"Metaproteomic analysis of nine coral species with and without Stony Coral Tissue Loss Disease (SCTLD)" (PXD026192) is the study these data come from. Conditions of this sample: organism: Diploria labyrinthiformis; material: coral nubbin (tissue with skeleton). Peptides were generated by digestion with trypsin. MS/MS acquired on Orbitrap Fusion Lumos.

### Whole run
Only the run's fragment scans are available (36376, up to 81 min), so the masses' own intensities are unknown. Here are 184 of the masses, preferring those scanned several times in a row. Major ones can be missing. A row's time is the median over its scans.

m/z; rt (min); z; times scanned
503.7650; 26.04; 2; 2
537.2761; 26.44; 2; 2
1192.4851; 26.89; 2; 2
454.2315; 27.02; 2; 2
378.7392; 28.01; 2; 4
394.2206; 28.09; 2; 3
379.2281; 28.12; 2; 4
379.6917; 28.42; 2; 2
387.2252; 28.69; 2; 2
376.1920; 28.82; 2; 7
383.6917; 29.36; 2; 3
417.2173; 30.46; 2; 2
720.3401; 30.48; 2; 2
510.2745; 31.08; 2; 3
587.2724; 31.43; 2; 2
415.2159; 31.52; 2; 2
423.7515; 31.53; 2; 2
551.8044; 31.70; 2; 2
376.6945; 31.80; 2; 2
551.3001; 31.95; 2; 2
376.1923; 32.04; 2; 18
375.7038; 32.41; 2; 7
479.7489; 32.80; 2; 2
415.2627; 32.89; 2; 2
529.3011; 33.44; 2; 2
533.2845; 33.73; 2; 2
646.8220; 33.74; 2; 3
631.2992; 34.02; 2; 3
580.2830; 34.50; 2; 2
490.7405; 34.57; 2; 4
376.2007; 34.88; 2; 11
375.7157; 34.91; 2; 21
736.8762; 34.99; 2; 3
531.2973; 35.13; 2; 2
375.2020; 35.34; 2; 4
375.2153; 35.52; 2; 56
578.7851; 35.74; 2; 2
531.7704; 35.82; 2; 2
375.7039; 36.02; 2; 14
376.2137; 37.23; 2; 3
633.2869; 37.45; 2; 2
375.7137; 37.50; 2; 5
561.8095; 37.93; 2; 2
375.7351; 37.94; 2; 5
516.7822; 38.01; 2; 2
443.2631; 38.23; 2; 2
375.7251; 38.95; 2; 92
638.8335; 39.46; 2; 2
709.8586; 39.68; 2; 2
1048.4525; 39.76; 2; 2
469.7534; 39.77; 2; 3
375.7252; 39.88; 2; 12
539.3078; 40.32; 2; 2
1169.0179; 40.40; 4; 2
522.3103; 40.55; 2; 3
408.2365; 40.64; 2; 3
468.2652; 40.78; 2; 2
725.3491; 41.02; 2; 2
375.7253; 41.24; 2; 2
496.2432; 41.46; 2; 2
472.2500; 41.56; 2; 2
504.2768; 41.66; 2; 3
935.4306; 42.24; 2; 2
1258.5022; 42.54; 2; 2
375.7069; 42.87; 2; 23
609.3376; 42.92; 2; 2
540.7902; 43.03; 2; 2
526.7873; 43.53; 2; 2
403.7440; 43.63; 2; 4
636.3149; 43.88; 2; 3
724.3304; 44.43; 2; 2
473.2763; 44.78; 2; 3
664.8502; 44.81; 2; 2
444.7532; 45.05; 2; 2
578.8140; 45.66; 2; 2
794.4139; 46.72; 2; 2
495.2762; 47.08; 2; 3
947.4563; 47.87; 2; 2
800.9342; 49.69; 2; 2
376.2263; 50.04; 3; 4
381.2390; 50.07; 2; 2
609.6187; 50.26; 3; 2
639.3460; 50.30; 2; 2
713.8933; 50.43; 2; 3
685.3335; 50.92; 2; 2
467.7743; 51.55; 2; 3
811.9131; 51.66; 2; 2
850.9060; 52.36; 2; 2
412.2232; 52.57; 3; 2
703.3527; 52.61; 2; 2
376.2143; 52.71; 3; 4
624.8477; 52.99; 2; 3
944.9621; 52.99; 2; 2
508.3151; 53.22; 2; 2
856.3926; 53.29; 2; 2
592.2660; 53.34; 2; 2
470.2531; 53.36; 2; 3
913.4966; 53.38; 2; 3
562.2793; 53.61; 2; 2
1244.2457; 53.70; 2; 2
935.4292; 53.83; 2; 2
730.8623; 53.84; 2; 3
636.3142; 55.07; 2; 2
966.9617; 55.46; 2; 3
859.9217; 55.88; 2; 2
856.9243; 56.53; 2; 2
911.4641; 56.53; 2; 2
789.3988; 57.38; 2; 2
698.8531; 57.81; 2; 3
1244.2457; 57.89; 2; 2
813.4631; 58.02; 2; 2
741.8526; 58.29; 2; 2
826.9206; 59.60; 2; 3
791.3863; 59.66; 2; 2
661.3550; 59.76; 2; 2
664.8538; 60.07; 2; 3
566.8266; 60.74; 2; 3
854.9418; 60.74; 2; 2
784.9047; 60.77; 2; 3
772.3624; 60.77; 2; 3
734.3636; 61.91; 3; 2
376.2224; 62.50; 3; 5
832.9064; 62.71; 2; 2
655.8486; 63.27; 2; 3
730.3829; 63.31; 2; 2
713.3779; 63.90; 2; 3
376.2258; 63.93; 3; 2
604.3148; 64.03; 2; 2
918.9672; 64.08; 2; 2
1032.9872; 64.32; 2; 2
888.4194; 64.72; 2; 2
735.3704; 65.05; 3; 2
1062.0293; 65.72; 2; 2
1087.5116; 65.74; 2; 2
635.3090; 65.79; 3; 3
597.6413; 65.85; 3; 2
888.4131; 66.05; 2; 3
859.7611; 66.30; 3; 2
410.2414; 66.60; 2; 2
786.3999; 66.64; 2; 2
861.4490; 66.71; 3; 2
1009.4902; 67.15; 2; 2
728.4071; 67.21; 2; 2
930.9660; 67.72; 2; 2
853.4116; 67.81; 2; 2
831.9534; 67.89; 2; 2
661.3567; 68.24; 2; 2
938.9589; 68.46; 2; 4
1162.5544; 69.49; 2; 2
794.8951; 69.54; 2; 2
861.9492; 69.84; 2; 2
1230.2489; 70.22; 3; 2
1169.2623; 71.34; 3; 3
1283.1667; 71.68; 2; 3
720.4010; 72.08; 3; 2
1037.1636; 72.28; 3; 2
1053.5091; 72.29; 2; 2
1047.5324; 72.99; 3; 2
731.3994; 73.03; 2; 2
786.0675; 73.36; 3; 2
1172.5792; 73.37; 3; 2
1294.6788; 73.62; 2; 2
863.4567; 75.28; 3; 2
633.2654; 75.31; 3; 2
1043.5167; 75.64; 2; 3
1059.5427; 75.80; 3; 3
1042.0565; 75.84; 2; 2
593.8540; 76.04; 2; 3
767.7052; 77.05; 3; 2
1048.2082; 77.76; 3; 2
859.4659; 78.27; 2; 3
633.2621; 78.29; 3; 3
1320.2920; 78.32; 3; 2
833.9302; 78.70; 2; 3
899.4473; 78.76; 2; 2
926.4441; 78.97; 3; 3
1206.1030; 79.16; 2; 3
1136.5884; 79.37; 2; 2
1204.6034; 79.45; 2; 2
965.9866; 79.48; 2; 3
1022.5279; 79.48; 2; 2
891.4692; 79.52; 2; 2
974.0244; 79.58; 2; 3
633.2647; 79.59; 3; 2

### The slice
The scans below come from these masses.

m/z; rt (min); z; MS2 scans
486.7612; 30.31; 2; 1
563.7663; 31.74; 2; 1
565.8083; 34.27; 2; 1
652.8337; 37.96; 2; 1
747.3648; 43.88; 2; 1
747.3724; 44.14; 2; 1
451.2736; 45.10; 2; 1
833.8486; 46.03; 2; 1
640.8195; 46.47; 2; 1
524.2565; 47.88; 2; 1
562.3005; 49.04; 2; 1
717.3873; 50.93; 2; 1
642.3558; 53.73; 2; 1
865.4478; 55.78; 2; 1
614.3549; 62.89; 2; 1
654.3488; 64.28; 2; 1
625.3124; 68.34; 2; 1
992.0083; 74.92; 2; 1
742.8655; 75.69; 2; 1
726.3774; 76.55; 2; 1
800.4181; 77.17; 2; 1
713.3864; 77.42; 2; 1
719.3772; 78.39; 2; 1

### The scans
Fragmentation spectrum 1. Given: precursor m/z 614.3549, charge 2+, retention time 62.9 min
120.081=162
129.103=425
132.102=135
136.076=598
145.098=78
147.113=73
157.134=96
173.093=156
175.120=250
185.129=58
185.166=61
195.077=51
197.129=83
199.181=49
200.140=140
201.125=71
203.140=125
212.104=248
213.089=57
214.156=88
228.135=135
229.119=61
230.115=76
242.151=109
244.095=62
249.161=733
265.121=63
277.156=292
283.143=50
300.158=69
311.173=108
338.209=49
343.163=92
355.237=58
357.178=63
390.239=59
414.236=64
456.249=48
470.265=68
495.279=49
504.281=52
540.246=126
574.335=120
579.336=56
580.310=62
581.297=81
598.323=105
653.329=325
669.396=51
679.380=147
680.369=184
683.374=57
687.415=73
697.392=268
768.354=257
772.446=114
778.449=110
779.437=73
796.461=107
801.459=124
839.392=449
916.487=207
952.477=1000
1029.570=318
Call: QLIDQVVQTAL
Estimated confidence: very high
Ion assignments:
mz,ion
697.392,b6
680.369,b6-NH3
679.380,b6-H2O
132.102,y1
203.140,y2
778.449,b7-H2O
242.151,b2
796.461,b7
598.323,b5
214.156,a2
581.297,b5-NH3
779.437,b7-NH3
470.265,b4
414.236,y4-H2O
580.310,b5-H2O
185.129,y2-H2O
355.237,b3
669.396,a6
338.209,b3-NH3

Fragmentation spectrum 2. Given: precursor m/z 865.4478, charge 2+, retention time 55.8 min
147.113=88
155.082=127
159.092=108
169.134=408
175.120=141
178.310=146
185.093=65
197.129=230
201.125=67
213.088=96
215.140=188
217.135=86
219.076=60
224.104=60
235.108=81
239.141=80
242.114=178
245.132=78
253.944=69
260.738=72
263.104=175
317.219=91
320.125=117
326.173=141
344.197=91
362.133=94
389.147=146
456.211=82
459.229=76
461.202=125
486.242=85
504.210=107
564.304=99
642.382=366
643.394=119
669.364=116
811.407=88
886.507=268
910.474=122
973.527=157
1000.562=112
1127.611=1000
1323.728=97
Call: FDGSPVPGSPFPVEVAK
Estimated confidence: very high
Ion assignments:
mz,ion
1127.611,y11
169.134,int PV-CO
642.382,y6
886.507,y8
197.129,int PV
242.114,int GSP
263.104,b2
973.527,y9
389.147,b4-H2O
326.173,int PVE
155.082,int PG
320.125,b3
669.364,int PFPVEV
504.210,b5
564.304,y11^2
1323.728,y13
344.197,int FPV
317.219,y3
147.113,y1
235.108,a2
201.125,y2-NH3
185.093,int SP
224.104,int GSP-H2O

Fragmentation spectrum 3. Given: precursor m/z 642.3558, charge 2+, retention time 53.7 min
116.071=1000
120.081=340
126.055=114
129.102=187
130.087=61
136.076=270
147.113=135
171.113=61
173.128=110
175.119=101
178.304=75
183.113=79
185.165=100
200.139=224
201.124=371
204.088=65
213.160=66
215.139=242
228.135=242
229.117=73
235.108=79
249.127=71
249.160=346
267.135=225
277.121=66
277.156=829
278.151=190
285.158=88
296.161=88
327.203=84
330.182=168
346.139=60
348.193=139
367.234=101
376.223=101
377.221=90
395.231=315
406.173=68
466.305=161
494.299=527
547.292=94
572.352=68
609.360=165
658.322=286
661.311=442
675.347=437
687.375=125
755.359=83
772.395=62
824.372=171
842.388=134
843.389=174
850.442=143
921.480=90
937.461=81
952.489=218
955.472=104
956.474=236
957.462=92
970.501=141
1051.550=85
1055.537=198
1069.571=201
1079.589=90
Call: VGINYQPPTVVP
Estimated confidence: very high
Ion assignments:
mz,ion
116.071,y1
494.299,y5-H2O
675.347,b6
395.231,int PPTV
658.322,b6-NH3
136.076,Imm-Y
215.139,y2
952.489,b9-H2O
1069.571,b10
278.151,int PPT-H2O
129.102,a2
609.360,y6
970.501,b9
547.292,b5
296.161,int PPT
285.158,int GIN
1051.550,b10-H2O
406.173,int NYQ
772.395,b7

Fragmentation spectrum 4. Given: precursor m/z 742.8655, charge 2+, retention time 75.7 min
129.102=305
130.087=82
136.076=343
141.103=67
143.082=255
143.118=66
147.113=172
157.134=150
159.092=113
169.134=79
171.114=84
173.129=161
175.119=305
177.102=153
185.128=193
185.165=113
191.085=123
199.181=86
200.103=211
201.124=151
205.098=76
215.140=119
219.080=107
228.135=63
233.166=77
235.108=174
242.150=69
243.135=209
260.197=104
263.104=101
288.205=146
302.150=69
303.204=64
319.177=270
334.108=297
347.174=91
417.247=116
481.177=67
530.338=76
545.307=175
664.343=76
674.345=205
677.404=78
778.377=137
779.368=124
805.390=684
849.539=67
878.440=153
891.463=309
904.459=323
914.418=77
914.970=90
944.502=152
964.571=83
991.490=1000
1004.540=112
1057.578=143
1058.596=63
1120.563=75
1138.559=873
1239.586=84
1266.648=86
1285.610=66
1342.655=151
Call: AAGFFAVM[Oxidation]EQELR
Estimated confidence: very high
Ion assignments:
mz,ion
991.490,y8
1138.559,y9
175.119,y1
319.177,a4
143.082,b2
200.103,b3
674.345,y5
545.307,y4
1342.655,y11
288.205,y2
417.247,y3
347.174,b4
664.343,b7
1120.563,y9-H2O
1285.610,y10

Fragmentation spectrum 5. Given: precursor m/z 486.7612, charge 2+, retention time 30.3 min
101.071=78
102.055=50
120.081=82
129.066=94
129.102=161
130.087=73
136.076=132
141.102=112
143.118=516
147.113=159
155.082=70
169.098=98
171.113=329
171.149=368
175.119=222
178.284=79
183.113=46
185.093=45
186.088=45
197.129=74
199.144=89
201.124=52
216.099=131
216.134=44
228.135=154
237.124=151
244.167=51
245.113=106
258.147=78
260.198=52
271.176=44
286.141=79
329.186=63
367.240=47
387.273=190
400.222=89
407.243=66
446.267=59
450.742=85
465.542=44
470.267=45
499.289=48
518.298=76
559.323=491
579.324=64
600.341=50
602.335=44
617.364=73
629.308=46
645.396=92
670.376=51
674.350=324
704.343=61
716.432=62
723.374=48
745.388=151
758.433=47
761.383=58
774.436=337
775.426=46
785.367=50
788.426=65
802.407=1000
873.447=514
Call: VAGADGDLVR
Estimated confidence: very high
Ion assignments:
mz,ion
802.407,y8
143.118,a2
873.447,y9
559.323,y5
171.113,b2
674.350,y6
175.119,y1
387.273,y3
228.135,b3
745.388,y7
129.066,int AG
286.141,int GDL
101.071,int AG-CO

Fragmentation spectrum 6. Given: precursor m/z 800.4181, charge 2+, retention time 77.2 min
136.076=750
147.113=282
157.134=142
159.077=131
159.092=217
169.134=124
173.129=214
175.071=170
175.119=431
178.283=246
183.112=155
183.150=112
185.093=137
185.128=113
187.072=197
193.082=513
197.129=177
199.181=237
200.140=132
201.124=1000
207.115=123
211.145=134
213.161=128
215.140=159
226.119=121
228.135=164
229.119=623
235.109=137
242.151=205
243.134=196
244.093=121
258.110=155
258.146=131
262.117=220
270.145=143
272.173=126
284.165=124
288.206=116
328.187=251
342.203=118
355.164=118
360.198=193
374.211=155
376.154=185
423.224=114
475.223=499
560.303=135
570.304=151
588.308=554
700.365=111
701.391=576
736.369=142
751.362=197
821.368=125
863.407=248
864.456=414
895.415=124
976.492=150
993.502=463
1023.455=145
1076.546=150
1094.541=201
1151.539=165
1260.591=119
Call: DLVM[Oxidation]LLYETSLLSS
Estimated confidence: very high
Ion assignments:
mz,ion
201.124,a2
136.076,Imm-Y
229.119,b2
701.391,b6
588.308,b5
193.082,y2
475.223,b4
993.502,b8
864.456,b7
328.187,b3
1094.541,b9
360.198,int LVM[Oxidation]
175.071,y2-H2O
374.211,int M[Oxidation]LL
736.369,y7
213.161,int LV

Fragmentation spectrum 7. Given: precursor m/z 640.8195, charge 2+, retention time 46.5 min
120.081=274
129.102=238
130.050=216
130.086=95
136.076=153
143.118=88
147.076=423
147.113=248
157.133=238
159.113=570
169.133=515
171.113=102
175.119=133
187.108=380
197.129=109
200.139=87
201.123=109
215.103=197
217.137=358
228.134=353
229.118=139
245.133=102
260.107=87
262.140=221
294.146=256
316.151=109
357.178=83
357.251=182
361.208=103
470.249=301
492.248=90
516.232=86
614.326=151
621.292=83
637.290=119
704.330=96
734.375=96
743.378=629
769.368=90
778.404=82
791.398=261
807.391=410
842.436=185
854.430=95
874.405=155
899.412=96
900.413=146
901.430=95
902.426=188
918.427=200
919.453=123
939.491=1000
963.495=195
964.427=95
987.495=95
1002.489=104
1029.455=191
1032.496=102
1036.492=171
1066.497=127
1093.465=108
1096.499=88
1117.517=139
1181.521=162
Call: LMEEKNELFQ
Estimated confidence: very high
Ion assignments:
mz,ion
147.076,y1
217.137,a2
120.081,Imm-F
294.146,y2
130.050,y1-NH3
1036.492,y8
874.405,b7
1117.517,b9-NH3
245.133,b2
987.495,b8
778.404,y6

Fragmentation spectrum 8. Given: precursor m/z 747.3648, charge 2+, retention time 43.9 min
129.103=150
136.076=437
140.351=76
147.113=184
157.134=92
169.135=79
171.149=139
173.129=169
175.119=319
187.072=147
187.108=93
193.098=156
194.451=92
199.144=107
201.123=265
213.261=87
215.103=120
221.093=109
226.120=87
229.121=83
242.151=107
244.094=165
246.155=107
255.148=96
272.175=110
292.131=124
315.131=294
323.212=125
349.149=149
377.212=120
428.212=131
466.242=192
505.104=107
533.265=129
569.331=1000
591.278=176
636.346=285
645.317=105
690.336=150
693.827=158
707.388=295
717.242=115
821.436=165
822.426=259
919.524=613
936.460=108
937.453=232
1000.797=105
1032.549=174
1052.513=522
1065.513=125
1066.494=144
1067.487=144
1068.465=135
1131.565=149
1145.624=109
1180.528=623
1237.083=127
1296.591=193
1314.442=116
Call: LSIN[Deamidated]EDNAGIGYAR
Estimated confidence: moderate
Competing matches: LSINEDN[Deamidated]AGIGYAR (very low)
Localization is not certain.
Ion assignments (top candidate):
mz,ion
1180.528,y11
136.076,Imm-Y
175.119,y1
707.388,y7
636.346,y6
201.123,b2
466.242,y4
173.129,a2
821.436,y8
1067.487,b11-H2O
1068.465,b11-NH3
1065.513,y10
292.131,int GYA
936.460,y9
246.155,y2
242.151,int AGI

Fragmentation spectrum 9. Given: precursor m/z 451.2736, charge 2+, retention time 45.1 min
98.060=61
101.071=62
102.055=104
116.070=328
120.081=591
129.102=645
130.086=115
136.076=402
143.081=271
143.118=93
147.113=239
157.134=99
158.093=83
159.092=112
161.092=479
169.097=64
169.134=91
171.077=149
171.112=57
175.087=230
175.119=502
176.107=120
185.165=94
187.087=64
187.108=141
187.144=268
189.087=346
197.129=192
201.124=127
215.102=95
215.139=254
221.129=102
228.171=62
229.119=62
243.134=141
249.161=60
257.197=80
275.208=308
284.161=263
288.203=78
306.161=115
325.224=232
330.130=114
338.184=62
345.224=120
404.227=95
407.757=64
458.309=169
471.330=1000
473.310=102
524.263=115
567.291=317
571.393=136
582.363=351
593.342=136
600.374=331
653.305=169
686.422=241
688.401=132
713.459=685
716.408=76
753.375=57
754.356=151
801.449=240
Call: STLEPVKK
Estimated confidence: very high
Ion assignments:
mz,ion
471.330,y4
713.459,y6
129.102,y1-H2O
161.092,a2
582.363,y5-H2O
189.087,b2
600.374,y5
275.208,y2
284.161,b3-H2O
147.113,y1
325.224,int PVK
171.077,b2-H2O
130.086,y1-NH3
102.055,Imm-E
257.197,y2-H2O
407.757,y7^2

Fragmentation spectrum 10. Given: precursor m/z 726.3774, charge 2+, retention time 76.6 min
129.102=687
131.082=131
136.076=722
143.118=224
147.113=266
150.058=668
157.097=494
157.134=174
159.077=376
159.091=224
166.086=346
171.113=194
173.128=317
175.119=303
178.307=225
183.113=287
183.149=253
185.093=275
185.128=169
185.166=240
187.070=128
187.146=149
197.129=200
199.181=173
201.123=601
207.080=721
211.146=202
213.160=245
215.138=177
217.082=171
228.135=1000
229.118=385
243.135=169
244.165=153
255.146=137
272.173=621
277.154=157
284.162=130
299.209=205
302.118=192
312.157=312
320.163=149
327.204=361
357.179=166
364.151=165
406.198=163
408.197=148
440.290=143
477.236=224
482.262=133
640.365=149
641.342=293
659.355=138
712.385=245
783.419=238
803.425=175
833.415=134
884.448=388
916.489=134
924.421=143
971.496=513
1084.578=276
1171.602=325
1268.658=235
Call: GVAVIAEYLESLGM
Estimated confidence: very high
Ion assignments:
mz,ion
228.135,b3
136.076,Imm-Y
207.080,y2
129.102,a2
150.058,y1
157.097,b2
327.204,b4
477.236,int IAEY
299.209,a4
803.425,b8
364.151,int AEY
406.198,int EYL
320.163,y3
640.365,b7
440.290,b5

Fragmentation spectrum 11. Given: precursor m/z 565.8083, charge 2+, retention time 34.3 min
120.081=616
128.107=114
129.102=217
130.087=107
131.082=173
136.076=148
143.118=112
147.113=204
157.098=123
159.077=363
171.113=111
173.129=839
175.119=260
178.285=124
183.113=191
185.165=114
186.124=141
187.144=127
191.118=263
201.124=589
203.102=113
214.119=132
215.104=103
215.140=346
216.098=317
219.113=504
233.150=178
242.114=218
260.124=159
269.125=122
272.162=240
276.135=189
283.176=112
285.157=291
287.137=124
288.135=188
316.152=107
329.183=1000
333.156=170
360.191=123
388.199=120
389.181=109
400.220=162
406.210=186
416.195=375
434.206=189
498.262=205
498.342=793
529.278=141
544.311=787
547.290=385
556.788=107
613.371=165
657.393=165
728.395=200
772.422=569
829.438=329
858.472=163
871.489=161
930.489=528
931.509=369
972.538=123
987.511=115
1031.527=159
Call: VTTTDDPIIR
Estimated confidence: very high
Ion assignments:
mz,ion
173.129,a2
498.342,y4
201.124,b2
930.489,y8
829.438,y7
175.119,y1
728.395,y6
183.113,b2-H2O
613.371,y5
1031.527,y9

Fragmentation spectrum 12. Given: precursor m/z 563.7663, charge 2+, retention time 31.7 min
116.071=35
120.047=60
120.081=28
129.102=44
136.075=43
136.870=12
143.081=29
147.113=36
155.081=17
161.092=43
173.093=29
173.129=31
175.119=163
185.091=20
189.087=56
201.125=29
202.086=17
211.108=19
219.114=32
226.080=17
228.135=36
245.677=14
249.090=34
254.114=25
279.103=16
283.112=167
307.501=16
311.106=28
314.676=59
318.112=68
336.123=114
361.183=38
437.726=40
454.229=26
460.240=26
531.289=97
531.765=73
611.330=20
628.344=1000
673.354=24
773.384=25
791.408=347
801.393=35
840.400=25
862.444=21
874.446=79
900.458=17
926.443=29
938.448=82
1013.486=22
Call: STM[Oxidation]YPGIADR
Estimated confidence: very high
Ion assignments:
mz,ion
628.344,y6
791.408,y7
283.112,int M[Oxidation]Y-CO
175.119,y1
336.123,b3
531.289,y5
938.448,y8
874.446,y8-CH4SO
531.765,p-CH4SO^2
318.112,b3-H2O
314.676,y6^2
189.087,b2
161.092,a2
136.075,Imm-Y
361.183,y3
249.090,int TM[Oxidation]
311.106,int M[Oxidation]Y
454.229,int PGIAD
773.384,b8-CH4SO
155.081,int PG

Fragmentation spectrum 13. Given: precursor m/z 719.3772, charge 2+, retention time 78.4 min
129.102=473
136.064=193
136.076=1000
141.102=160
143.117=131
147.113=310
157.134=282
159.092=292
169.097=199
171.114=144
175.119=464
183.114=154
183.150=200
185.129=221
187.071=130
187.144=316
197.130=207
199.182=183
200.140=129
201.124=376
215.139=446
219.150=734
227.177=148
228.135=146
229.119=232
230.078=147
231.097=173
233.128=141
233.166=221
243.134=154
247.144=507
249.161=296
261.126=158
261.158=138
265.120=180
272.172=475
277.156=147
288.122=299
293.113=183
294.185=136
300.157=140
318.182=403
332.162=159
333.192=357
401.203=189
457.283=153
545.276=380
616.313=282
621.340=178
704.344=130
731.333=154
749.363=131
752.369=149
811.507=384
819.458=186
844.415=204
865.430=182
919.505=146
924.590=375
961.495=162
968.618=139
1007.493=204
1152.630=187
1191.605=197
Call: FVALYIDAPDWK
Estimated confidence: very high
Ion assignments:
mz,ion
136.076,Imm-Y
219.150,a2
247.144,b2
129.102,y1-H2O
318.182,b3
545.276,y4
333.192,y2
147.113,y1
159.092,Imm-W
616.313,y5
1007.493,y8
844.415,y7
1191.605,y10
731.333,y6
300.157,int IDA

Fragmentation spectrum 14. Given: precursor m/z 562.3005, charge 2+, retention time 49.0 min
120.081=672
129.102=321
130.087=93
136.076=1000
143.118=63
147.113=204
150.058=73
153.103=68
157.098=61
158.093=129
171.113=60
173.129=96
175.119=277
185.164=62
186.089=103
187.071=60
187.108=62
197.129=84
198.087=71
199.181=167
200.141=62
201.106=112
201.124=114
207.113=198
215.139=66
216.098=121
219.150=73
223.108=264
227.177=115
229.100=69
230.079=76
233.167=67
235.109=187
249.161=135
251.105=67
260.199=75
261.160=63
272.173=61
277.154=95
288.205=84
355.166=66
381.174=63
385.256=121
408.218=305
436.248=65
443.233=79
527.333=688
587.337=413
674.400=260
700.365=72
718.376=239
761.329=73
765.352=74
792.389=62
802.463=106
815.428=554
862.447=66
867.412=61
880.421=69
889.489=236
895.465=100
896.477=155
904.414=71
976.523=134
Call: FSSQFPAALR
Estimated confidence: very high
Ion assignments:
mz,ion
527.333,y5
120.081,Imm-F
175.119,y1
674.400,y6
889.489,y8
207.113,a2
235.109,b2
976.523,y9
158.093,y1-NH3
802.463,y7
288.205,y2
765.352,b7
436.248,y8-H2O^2

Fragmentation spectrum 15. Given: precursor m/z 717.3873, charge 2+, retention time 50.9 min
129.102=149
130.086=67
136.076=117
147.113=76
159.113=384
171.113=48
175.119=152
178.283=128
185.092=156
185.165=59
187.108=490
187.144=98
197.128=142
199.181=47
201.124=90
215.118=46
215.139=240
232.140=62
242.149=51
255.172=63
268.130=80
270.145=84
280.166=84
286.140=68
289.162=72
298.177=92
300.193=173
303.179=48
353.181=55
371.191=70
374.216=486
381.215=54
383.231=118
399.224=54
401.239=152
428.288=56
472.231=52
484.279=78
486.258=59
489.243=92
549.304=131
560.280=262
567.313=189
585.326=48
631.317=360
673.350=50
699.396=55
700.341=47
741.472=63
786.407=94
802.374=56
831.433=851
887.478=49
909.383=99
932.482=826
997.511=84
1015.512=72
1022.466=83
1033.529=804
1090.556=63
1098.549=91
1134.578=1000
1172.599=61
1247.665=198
Call: SIVEYHRSVTSR
Estimated confidence: very low
Competing matches: VLSTVYDNIEIPA (very low)
The evidence is split between these peptides.
Ion assignments (top candidate):
mz,ion
1134.578,y9
300.193,b3
175.119,y1
549.304,y5
136.076,Imm-Y
201.124,b2
1172.599,b10

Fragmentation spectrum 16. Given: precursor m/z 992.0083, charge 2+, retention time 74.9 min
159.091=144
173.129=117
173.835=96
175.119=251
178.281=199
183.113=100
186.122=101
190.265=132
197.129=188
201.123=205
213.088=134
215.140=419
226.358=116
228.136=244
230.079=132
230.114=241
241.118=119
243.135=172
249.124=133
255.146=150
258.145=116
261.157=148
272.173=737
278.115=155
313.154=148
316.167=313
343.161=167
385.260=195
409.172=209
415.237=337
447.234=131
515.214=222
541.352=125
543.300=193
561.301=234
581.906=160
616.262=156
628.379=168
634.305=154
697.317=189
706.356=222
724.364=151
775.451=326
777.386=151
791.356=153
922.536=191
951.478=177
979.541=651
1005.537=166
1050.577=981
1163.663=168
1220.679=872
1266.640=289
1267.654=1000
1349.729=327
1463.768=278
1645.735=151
Call: EIYNNEGIAGFFSGVIPR
Estimated confidence: very high
Ion assignments:
mz,ion
1050.577,y10
1220.679,y12
272.173,y2
979.541,y9
215.140,a2
1349.729,y13
775.451,y7
1463.768,y14
175.119,y1
385.260,y3
243.135,b2
628.379,y6
1163.663,y11
278.115,int YN
255.146,y2-NH3
541.352,y5

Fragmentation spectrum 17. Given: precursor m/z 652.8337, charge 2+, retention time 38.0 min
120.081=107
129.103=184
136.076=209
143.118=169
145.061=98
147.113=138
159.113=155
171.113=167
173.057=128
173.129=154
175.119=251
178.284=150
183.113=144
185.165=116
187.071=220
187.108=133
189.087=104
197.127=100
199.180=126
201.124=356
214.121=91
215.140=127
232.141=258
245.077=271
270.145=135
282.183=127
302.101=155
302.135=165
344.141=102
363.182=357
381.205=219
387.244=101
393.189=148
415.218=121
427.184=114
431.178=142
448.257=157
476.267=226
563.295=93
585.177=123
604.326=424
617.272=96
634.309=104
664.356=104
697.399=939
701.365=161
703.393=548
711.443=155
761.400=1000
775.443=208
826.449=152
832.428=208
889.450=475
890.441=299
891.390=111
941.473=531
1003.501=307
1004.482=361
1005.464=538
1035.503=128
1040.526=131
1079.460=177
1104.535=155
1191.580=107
Call: LSVDEPTGIAM[Oxidation]R
Estimated confidence: very high
Ion assignments:
mz,ion
761.400,y7
697.399,y7-CH4SO
1005.464,y9
941.473,y9-CH4SO
201.124,b2
890.441,y8
175.119,y1
381.205,y7^2
302.135,int SVD
1104.535,y10
173.129,a2
393.189,y3
183.113,b2-H2O
431.178,int SVDE
282.183,b3-H2O
415.218,b4
1191.580,y11
664.356,y6
563.295,y5

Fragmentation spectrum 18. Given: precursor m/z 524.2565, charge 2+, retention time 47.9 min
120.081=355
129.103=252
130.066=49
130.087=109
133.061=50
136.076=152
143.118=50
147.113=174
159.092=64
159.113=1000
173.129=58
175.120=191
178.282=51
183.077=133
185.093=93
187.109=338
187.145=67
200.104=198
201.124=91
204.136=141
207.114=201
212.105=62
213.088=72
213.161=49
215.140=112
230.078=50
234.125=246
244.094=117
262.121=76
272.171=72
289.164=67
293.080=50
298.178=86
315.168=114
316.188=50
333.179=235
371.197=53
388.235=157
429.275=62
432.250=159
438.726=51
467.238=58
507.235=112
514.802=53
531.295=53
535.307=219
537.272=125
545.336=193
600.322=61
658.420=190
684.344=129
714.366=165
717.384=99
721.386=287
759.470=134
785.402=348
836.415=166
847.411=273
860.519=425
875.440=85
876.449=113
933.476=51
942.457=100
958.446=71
Call: NPDWFVNR
Estimated confidence: very high
Ion assignments:
mz,ion
120.081,Imm-F
721.386,y5
535.307,y4
175.120,y1
836.415,y6
388.235,y3
289.164,y2
159.092,Imm-W
212.105,b2
467.238,y7^2
933.476,y7

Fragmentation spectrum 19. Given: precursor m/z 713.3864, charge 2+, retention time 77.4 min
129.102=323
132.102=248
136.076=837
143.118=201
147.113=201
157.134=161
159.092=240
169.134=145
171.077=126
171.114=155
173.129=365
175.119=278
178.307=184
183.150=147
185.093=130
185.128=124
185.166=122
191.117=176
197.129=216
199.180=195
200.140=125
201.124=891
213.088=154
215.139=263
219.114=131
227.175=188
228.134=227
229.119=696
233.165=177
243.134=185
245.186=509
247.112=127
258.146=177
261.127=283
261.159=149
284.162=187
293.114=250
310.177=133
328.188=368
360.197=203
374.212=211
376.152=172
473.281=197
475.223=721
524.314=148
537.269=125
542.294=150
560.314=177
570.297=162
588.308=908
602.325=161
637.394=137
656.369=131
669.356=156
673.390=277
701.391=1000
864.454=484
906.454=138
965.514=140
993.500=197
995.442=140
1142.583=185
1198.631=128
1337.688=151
Against scan 6, this peptide measures about 174.06 Da lighter. Recurring here: that scan's b2, b3, b4, b5, b6, b7 and b8.
Call: DLVM[Oxidation]LLYETSLL
Estimated confidence: very high
Ion assignments:
mz,ion
701.391,b6
588.308,b5
201.124,a2
136.076,Imm-Y
475.223,b4
229.119,b2
245.186,y2
864.454,b7
328.188,b3
261.127,int M[Oxidation]L
293.114,int YE
132.102,y1
374.212,int M[Oxidation]LL
360.197,int LVM[Oxidation]
993.500,b8
473.281,int LVM[Oxidation]L
227.175,y2-H2O
560.314,a5
570.297,b5-H2O
637.394,b6-CH4SO
310.177,b3-H2O
219.114,int VM[Oxidation]-CO
247.112,int VM[Oxidation]

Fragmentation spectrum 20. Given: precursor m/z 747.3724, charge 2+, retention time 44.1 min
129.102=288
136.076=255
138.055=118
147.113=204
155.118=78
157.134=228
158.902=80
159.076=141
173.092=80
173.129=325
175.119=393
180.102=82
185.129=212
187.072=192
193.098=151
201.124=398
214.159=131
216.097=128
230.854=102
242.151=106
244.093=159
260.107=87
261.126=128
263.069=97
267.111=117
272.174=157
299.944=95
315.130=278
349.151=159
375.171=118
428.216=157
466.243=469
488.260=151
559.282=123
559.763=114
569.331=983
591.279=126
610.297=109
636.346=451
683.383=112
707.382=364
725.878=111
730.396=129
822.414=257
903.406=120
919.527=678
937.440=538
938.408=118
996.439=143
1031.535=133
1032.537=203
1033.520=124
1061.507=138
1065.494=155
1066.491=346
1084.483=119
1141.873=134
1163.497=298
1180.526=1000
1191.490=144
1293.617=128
Call: LSINEDN[Deamidated]AGIGYAR
Estimated confidence: very high
Ion assignments:
mz,ion
1180.526,y11
937.440,y9
466.243,y4
636.346,y6
201.124,b2
175.119,y1
707.382,y7
1066.491,y10
173.129,a2
1163.497,y11-NH3
822.414,y8
136.076,Imm-Y
244.093,int N[Deamidated]AG
1293.617,y12
242.151,int AGI

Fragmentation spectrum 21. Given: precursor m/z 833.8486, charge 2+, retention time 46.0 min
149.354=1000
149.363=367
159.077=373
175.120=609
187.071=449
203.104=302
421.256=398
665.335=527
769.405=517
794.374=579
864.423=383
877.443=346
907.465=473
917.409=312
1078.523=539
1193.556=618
Call: GEGDDDGNLEEDFVR
Estimated confidence: very high
Ion assignments:
mz,ion
1193.556,y10
175.120,y1
794.374,y6
1078.523,y9
665.335,y5
907.465,y7
187.071,b2
421.256,y3
159.077,a2

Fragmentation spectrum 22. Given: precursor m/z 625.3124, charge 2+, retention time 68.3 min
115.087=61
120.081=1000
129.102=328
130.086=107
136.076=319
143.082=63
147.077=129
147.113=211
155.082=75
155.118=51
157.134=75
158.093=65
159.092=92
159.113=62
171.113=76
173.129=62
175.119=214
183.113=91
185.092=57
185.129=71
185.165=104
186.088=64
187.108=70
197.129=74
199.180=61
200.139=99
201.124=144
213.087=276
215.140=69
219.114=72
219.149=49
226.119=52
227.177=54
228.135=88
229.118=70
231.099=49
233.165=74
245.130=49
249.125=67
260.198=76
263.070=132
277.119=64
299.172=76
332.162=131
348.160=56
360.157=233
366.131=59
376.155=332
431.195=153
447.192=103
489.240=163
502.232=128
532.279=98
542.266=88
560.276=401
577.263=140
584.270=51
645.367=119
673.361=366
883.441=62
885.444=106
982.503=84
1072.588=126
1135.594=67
Call: M[Oxidation]DLIAIPDFAAG
Estimated confidence: very high
Ion assignments:
mz,ion
120.081,Imm-F
560.276,b5
673.361,b6
376.155,b3
360.157,int PDF
489.240,b4
431.195,int PDFA
577.263,y6
263.070,b2
147.077,y2
502.232,int PDFAA
645.367,a6
885.444,b8
532.279,a5
542.266,b5-H2O
348.160,a3

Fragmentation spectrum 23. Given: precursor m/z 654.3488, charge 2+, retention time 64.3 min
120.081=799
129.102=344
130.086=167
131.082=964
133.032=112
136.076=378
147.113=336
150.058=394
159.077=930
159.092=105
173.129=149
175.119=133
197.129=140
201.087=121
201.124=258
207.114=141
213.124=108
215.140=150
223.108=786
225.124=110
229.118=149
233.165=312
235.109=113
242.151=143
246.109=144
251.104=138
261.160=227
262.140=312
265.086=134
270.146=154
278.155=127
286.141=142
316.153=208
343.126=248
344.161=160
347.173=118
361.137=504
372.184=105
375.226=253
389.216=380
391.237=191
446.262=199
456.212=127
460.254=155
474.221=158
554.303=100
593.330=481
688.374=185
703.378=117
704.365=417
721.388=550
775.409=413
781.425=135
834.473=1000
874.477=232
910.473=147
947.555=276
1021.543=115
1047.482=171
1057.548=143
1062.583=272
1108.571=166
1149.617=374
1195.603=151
Call: SASDIIQFALDK
Estimated confidence: very high
Ion assignments:
mz,ion
834.473,y7
131.082,a2
159.077,b2
120.081,Imm-F
721.388,y6
361.137,b4
593.330,y5
704.365,y6-NH3
389.216,int IQF
1149.617,y10
129.102,y1-H2O
147.113,y1
262.140,y2
947.555,y8
1062.583,y9
201.124,int DI-CO
375.226,y3
343.126,b4-H2O
316.153,int SDI
446.262,y4
130.086,y1-NH3
474.221,b5
460.254,int IQFA
229.118,int DI
246.109,b3
242.151,int IQ
456.212,b5-H2O
347.173,int QFA
703.378,y6-H2O

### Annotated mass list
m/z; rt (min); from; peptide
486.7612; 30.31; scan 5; VAGADGDLVR
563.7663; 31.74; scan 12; STM[Oxidation]YPGIADR
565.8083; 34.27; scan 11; VTTTDDPIIR
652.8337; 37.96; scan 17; LSVDEPTGIAM[Oxidation]R
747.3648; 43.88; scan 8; LSIN[Deamidated]EDNAGIGYAR (site uncertain)
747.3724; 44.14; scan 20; LSINEDN[Deamidated]AGIGYAR
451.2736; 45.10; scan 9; STLEPVKK
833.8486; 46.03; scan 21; GEGDDDGNLEEDFVR
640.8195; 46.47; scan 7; LMEEKNELFQ
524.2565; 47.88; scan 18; NPDWFVNR
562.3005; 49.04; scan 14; FSSQFPAALR
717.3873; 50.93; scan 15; SIVEYHRSVTSR (only a guess)
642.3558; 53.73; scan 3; VGINYQPPTVVP
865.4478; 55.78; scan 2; FDGSPVPGSPFPVEVAK
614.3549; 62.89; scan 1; QLIDQVVQTAL
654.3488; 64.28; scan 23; SASDIIQFALDK
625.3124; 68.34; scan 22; M[Oxidation]DLIAIPDFAAG
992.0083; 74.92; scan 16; EIYNNEGIAGFFSGVIPR
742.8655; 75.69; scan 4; AAGFFAVM[Oxidation]EQELR
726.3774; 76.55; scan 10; GVAVIAEYLESLGM
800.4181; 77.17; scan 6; DLVM[Oxidation]LLYETSLLSS
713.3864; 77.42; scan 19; DLVM[Oxidation]LLYETSLL
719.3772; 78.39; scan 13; FVALYIDAPDWK